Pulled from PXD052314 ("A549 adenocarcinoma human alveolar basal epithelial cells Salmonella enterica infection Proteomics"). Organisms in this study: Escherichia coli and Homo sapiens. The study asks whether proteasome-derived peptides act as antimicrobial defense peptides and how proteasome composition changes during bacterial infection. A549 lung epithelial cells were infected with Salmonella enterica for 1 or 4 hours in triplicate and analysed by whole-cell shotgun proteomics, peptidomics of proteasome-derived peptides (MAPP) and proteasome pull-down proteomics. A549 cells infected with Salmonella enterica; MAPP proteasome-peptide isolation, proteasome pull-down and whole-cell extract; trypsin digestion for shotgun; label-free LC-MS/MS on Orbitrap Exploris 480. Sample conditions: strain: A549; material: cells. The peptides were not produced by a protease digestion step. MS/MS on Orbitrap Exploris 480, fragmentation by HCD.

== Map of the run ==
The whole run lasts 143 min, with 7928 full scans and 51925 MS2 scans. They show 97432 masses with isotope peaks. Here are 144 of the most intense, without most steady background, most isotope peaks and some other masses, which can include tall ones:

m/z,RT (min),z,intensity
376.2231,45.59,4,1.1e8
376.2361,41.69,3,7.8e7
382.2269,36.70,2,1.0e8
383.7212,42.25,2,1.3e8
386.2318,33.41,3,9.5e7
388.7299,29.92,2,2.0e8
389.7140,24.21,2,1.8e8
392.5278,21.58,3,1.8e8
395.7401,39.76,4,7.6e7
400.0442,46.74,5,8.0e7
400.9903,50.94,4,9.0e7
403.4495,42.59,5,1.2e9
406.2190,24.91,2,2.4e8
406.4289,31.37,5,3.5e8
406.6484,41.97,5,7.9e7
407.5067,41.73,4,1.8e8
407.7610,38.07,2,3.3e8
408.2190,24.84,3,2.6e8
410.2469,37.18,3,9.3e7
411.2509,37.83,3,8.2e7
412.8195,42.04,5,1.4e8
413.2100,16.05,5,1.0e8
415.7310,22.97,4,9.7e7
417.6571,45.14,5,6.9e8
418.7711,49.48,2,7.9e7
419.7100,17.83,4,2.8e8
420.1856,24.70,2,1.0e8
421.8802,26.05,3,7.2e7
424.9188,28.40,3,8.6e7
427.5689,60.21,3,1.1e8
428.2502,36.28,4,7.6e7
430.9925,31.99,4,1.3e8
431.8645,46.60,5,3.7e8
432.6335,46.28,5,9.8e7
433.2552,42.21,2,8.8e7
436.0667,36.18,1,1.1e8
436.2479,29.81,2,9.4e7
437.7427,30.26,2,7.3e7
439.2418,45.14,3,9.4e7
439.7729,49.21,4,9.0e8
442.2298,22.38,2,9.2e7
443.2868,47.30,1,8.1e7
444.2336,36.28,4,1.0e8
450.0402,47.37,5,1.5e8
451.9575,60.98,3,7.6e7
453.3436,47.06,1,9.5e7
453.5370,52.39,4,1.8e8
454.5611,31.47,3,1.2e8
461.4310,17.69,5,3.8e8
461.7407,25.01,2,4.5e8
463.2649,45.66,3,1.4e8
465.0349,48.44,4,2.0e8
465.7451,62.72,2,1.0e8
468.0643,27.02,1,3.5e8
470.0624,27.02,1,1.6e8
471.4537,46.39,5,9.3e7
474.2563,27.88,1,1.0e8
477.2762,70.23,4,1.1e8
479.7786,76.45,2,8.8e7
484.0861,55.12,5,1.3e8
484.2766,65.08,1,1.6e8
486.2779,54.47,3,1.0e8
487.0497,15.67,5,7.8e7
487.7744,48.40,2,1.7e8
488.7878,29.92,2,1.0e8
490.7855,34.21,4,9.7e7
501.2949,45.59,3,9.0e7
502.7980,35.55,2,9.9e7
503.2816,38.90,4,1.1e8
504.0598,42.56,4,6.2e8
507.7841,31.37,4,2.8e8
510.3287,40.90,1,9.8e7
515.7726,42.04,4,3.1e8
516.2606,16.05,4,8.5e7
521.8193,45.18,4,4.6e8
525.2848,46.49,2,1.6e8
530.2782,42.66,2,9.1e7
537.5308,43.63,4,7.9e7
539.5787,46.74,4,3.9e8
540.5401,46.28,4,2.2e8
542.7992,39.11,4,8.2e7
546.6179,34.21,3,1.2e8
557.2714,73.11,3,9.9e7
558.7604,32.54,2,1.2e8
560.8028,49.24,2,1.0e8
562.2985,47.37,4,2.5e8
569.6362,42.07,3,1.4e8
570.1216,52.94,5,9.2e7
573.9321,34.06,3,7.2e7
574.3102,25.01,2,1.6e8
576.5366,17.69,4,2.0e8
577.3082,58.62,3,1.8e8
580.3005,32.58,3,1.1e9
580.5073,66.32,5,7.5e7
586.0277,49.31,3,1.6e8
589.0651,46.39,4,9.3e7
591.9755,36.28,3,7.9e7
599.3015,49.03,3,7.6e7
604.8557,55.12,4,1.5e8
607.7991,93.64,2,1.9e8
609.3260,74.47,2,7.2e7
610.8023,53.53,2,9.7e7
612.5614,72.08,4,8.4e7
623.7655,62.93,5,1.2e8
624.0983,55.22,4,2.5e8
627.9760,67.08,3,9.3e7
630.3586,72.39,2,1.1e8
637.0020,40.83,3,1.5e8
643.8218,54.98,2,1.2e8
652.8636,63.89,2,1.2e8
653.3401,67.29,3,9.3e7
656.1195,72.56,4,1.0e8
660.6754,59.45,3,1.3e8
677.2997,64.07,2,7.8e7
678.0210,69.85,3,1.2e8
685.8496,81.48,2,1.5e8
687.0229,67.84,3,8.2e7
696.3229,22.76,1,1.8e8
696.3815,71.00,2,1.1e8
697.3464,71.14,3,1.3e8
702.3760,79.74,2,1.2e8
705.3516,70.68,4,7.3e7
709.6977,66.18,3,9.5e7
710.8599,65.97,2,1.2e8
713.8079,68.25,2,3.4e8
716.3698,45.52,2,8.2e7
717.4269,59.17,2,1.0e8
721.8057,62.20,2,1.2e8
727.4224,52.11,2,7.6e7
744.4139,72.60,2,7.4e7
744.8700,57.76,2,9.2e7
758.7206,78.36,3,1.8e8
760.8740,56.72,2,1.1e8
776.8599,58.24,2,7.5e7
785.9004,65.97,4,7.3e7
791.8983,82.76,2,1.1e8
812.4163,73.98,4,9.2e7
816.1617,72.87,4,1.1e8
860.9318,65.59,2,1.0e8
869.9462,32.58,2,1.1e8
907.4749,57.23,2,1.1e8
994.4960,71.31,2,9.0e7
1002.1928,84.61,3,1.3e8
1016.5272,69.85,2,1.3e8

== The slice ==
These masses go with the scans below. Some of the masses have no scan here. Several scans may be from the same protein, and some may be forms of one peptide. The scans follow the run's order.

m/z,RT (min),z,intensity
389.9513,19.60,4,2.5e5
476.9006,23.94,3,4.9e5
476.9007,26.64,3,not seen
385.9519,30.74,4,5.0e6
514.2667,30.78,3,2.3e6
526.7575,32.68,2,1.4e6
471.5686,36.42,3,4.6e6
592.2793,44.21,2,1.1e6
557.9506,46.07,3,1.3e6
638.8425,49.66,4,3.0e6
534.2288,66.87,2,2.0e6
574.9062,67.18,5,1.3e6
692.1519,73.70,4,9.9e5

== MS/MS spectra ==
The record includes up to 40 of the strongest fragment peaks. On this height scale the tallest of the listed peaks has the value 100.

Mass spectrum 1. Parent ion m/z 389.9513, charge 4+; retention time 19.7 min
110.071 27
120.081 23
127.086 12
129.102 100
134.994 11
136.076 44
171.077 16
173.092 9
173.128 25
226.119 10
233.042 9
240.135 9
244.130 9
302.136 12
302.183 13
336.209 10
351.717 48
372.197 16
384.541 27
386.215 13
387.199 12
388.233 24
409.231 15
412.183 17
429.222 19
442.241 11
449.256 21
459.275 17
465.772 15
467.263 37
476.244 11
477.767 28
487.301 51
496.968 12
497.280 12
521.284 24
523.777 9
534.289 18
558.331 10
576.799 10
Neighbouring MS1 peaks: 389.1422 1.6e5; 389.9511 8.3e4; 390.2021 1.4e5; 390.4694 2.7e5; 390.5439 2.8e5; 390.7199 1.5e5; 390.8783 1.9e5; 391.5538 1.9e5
Labelled peaks: y1-H2O = 129.102; imm Y = 136.076; b4 = 412.183; y7++ = 442.241; y8++ = 523.777
Best match: PNEAVYTKMM(ox)TKK, probability 50% / PNEAVYTKM(ox)MTKK, probability 40%
From: Glucose-6-phosphate 1-dehydrogenase (G6PD, P11413)

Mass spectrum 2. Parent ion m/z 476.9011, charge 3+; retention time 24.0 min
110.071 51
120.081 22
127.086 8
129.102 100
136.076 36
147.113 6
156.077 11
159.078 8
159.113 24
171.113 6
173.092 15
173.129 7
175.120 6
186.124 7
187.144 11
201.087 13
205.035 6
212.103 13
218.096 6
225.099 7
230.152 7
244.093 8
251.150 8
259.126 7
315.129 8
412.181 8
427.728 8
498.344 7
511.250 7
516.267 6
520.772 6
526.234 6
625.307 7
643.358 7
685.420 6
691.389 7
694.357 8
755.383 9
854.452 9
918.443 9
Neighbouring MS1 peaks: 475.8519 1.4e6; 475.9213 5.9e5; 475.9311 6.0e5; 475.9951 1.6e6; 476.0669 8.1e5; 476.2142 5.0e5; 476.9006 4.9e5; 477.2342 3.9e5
Labelled peaks: y1-H2O = 129.102; imm Y = 136.076; y1 = 147.113; b2 = 212.103; y2-H2O = 230.152; b4 = 412.181; b5 = 511.250; y4 = 526.234; y6 = 755.383; y7 = 918.443
Best match: PNEAVYTKMM(ox)TK, probability 65% / PNEAVYTKM(ox)MTK, probability 35%
From: Glucose-6-phosphate 1-dehydrogenase (G6PD, P11413)

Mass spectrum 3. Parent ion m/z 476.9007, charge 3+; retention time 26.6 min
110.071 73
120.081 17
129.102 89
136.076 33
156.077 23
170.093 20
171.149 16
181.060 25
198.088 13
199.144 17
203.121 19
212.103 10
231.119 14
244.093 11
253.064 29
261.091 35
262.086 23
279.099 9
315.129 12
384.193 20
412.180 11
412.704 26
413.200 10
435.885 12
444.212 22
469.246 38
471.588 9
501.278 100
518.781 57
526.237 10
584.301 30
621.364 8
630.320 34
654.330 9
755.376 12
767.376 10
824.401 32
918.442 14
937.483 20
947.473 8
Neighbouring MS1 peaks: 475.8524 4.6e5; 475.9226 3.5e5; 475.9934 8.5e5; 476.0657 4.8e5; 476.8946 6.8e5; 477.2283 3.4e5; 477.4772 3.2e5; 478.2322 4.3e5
Labelled peaks: y1-H2O = 129.102; imm Y = 136.076; b2 = 212.103; b4 = 412.180; y4 = 526.237; y5 = 654.330; y6 = 755.376; y7 = 918.442
Best match: PNEAVYTKMM(ox)TK, probability 65% / PNEAVYTKM(ox)MTK, probability 25%
From: Glucose-6-phosphate 1-dehydrogenase (G6PD, P11413)
Probable co-eluting peptide: NM(ox)MVLGHEPRQT (3+), giving b2 = 262.086; y4 = 501.278; y5 = 630.320; y6 = 767.376; y7 = 824.401; y8 = 937.483

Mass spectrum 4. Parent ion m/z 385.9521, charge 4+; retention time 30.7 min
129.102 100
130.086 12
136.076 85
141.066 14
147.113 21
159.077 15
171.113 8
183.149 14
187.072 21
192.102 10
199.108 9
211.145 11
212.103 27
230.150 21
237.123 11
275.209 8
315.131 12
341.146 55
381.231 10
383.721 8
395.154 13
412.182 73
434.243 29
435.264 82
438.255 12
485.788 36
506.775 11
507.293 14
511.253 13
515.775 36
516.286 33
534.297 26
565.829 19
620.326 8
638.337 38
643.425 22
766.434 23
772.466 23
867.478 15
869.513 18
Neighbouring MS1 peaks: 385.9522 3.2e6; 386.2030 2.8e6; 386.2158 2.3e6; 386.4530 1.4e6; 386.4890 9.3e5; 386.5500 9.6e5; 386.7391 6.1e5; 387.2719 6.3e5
Labelled peaks: y1-H2O = 129.102; y1-NH3 = 130.086; imm Y = 136.076; y1 = 147.113; internal AV = 171.113; b2 = 212.103; internal TK = 230.150; y2 = 275.209; internal NEA = 315.131; b3 = 341.146; y6++ = 383.721; b4-NH3 = 395.154; b4 = 412.182; y7++ = 434.243; y4 = 507.293; b5 = 511.253; y8++ = 515.775; y5-H2O = 620.326; y5 = 638.337; y6 = 766.434; y7 = 867.478
Best match: PNEAVYTKMMTKK, probability 99%
From: Glucose-6-phosphate 1-dehydrogenase (G6PD, P11413)

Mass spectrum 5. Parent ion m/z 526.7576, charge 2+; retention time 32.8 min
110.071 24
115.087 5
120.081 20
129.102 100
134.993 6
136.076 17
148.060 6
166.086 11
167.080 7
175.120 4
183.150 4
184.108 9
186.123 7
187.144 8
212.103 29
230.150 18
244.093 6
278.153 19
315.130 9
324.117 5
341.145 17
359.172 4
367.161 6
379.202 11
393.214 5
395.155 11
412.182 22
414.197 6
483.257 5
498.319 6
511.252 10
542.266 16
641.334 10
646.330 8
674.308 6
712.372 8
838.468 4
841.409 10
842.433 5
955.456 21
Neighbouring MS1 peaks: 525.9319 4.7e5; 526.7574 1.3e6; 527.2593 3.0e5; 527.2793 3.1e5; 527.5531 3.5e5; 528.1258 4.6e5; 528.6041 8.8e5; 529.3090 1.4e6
Relative to scan 4, the neutral mass is about 488.28 Da lighter. Recurring here: that scan's b2, b3, b4 and b5. Moved by the same mass: that scan's y6 to 278.153 (y2 here), y7 to 379.202 (y3 here).
Labelled peaks: imm Y = 136.076; a2 = 184.108; b2 = 212.103; internal TK = 230.150; internal NE = 244.093; y2 = 278.153; internal NEA = 315.130; b3-NH3 = 324.117; b3 = 341.145; y3 = 379.202; internal YTK = 393.214; b4-NH3 = 395.155; b4 = 412.182; internal NEAV = 414.197; a5 = 483.257; b5 = 511.252; y4 = 542.266; y5 = 641.334; b6 = 674.308; y6 = 712.372; y7 = 841.409; y8 = 955.456
Best match: PNEAVYTKM, probability 99%
From: Glucose-6-phosphate 1-dehydrogenase (G6PD, P11413)

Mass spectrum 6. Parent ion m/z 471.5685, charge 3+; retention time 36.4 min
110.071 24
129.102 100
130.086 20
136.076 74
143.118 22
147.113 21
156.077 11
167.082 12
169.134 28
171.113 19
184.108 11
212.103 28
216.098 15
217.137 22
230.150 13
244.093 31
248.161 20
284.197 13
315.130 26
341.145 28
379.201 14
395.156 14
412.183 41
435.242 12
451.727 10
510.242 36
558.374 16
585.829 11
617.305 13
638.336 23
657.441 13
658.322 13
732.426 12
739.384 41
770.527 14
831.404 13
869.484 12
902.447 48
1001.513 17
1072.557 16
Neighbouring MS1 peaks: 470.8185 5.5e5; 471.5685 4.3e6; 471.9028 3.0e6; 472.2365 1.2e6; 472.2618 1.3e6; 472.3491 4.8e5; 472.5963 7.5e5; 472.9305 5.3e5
Against scan 4, the neutral mass is about 128.10 Da lighter. Recurring here: scan 4's b2, b3, b4 and y1. Shifted by that mass, divided by the ion's charge: that scan's y4 to 379.201 (y3 here), y5 to 510.242 (y4 here), y6 to 638.336 (y5 here), y7 to 739.384 (y6 here), y8++ to 451.727 (y7++ here).
Labelled peaks: y1-H2O = 129.102; y1-NH3 = 130.086; imm Y = 136.076; internal AV-CO = 143.118; y1 = 147.113; internal AV = 171.113; a2 = 184.108; b2 = 212.103; internal NE-CO = 216.098; y2-H2O = 230.150; internal NE = 244.093; y2 = 248.161; internal NEA = 315.130; b3 = 341.145; y3 = 379.201; b4-NH3 = 395.156; b4 = 412.183; y7++ = 451.727; y4 = 510.242; y5 = 638.336; y11++ = 658.322; y6 = 739.384; y7 = 902.447; y8 = 1001.513; y9 = 1072.557
Best match: PNEAVYTKMMTK, probability 99%
From: Glucose-6-phosphate 1-dehydrogenase (G6PD, P11413)

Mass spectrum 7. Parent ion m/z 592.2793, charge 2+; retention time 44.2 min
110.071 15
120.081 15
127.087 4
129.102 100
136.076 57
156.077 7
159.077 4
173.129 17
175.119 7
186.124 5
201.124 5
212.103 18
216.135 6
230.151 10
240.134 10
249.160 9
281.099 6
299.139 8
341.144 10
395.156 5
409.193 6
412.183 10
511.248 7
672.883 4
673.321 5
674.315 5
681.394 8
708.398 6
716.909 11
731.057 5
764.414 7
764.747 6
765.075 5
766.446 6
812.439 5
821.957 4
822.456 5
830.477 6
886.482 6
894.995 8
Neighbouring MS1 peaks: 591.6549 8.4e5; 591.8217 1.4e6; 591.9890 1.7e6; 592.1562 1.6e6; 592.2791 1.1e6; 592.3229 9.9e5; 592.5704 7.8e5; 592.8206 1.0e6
Against scan 5, this peptide measures about 131.04 Da heavier. The peaks in common include that scan's b2, b3, b4, b5 and b6. Moved by the same mass: scan 5's y2 to 409.193 (y3 here).
Labelled peaks: imm Y = 136.076; b2 = 212.103; y2 = 281.099; b3 = 341.144; b4-NH3 = 395.156; y3 = 409.193; b4 = 412.183; b5 = 511.248; b6 = 674.315
Best match: PNEAVYTKMM, probability 99%
From: Glucose-6-phosphate 1-dehydrogenase (G6PD, P11413)

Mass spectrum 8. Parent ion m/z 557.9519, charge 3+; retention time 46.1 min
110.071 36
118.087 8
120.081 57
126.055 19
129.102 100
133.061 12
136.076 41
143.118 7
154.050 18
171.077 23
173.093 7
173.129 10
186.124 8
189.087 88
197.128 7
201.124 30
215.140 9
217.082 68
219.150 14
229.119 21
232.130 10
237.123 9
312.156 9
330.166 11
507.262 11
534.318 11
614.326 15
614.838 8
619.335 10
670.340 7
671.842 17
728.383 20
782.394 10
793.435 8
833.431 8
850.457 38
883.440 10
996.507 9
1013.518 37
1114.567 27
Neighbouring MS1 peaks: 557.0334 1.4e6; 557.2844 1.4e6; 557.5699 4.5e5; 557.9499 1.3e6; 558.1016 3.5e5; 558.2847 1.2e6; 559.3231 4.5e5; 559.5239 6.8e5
Labelled peaks: y1 = 118.087; imm Y = 136.076; a2 = 189.087; internal LT-H2O = 197.128; internal LD-CO = 201.124; internal LT = 215.140; b2 = 217.082; internal LD = 229.119; y2 = 232.130; b3-H2O = 312.156; b3 = 330.166; y8++ = 507.262; y10++ = 614.326; y11++ = 671.842; y12++ = 728.383; y6 = 793.435; y7-NH3 = 833.431; y7 = 850.457; y8 = 1013.518; y9 = 1114.567
Best match: SELDLTYGNRYKNV, probability 99%
From: Glucose-6-phosphate 1-dehydrogenase (G6PD, P11413)

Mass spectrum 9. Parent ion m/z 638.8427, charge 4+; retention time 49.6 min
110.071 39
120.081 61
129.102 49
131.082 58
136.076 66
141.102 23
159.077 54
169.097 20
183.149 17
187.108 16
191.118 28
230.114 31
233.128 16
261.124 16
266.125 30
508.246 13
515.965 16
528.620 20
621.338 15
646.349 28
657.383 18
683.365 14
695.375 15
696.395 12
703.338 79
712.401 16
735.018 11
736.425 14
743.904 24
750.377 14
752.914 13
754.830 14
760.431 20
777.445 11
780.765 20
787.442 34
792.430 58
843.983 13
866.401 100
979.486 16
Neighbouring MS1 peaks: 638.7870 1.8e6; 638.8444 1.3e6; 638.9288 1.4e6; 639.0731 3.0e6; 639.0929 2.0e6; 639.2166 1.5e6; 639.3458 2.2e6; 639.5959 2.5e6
Labelled peaks: imm H = 110.071; imm Y = 136.076; b2 = 266.125; b5 = 621.338; b11++ = 657.383; y7 = 703.338; b6 = 750.377; b13++ = 787.442; b14++ = 843.983; y8 = 866.401; y9 = 979.486
Best match: HQIELEKPKPIPYIYGSRGPTE, probability 90%
From: Glucose-6-phosphate 1-dehydrogenase (G6PD, P11413)

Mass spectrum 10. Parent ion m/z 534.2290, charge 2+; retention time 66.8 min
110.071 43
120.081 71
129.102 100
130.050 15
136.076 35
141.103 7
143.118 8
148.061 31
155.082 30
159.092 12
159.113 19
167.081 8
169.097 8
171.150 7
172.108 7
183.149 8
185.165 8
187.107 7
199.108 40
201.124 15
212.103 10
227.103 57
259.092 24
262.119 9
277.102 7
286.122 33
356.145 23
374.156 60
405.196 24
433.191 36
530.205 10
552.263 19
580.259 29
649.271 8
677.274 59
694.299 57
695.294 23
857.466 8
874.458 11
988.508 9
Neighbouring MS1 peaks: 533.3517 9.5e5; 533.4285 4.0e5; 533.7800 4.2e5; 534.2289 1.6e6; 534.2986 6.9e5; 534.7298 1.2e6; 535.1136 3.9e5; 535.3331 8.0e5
Labelled peaks: imm F = 120.081; y1-H2O = 130.050; y1 = 148.061; b2 = 155.082; internal PE-CO = 199.108; internal NP = 212.103; internal PE = 227.103; y2-H2O = 259.092; internal FN = 262.119; y2 = 277.102; b3 = 286.122; y3-H2O = 356.145; y3 = 374.156; a4 = 405.196; b4 = 433.191; a5 = 552.263; b5 = 580.259; b6-NH3 = 677.274; b6 = 694.299
Best match: PGMFFNPEE, probability 99%
From: Glucose-6-phosphate 1-dehydrogenase (G6PD, P11413)

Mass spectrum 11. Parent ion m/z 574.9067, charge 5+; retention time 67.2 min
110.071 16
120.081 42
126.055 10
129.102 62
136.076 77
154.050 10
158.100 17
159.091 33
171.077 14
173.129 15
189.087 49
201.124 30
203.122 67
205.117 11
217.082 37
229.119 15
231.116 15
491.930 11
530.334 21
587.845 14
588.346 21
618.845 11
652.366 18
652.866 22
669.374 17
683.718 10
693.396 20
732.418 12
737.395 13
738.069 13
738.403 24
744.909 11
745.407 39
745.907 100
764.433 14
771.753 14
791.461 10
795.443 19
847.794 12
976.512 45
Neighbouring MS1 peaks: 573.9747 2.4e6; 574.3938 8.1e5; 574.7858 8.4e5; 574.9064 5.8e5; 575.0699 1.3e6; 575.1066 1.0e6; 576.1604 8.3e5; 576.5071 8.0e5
Labelled peaks: imm Y = 136.076; a2 = 189.087; b2 = 217.082; y4 = 530.334; y17+++ = 683.718; y5 = 693.396; y18+++ = 738.069; y18+++ isotope = 738.403; y6 = 764.433; y19+++ = 771.753; y21+++ = 847.794; y8 = 976.512
Best match: SELDLTYGNRYKNVKLPDAYERLI, probability 90%
From: Glucose-6-phosphate 1-dehydrogenase (G6PD, P11413)

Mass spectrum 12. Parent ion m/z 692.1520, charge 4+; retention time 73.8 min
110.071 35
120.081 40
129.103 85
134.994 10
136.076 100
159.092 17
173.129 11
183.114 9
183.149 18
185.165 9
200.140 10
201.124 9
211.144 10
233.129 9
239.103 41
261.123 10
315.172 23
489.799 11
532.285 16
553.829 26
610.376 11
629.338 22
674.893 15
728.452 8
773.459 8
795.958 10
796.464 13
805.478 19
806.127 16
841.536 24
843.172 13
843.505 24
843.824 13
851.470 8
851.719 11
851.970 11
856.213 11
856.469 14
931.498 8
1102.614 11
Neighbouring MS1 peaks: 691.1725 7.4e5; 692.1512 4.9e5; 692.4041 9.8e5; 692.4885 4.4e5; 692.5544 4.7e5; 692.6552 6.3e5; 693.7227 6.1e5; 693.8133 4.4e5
Labelled peaks: imm H = 110.071; imm F = 120.081; imm Y = 136.076; internal PL-CO = 183.149; internal PL = 211.144; internal PY-CO = 233.129; y2 = 239.103; internal PY = 261.123; b8++ = 489.799; b9++ = 553.829; b10++ = 610.376; b11++ = 674.893; b6 = 728.452; b13++ = 795.958; b13++ isotope = 796.464; b20+++ = 805.478; b7 = 841.536; b21+++ = 843.172; b21+++ isotope = 843.505
Best match: RIFTPLLHQIELEKPKPIPYIYG, probability 90%
From: Glucose-6-phosphate 1-dehydrogenase (G6PD, P11413)

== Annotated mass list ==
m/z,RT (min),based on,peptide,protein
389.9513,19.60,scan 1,PNEAVYTKMM(ox)TKK (site uncertain),G6PD
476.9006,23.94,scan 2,PNEAVYTKMM(ox)TK (site uncertain),G6PD
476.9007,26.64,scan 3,PNEAVYTKMM(ox)TK (site uncertain),G6PD
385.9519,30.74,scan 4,PNEAVYTKMMTKK,G6PD
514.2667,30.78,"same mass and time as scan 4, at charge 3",PNEAVYTKMMTKK,G6PD
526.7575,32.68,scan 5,PNEAVYTKM,G6PD
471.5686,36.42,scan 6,PNEAVYTKMMTK,G6PD
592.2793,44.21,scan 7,PNEAVYTKMM,G6PD
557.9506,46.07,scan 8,SELDLTYGNRYKNV,G6PD
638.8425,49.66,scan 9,HQIELEKPKPIPYIYGSRGPTE,G6PD
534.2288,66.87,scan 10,PGMFFNPEE,G6PD
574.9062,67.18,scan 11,SELDLTYGNRYKNVKLPDAYERLI,G6PD
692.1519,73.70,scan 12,RIFTPLLHQIELEKPKPIPYIYG,G6PD

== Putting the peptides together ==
- Scans 1, 2, 3, 4, 5, 6, 7, 8, 9, 10, 11 and 12: 9 peptides of Glucose-6-phosphate 1-dehydrogenase (G6PD, P11413). These scans cover residues 396-441 and 463-491 of its 515 residues.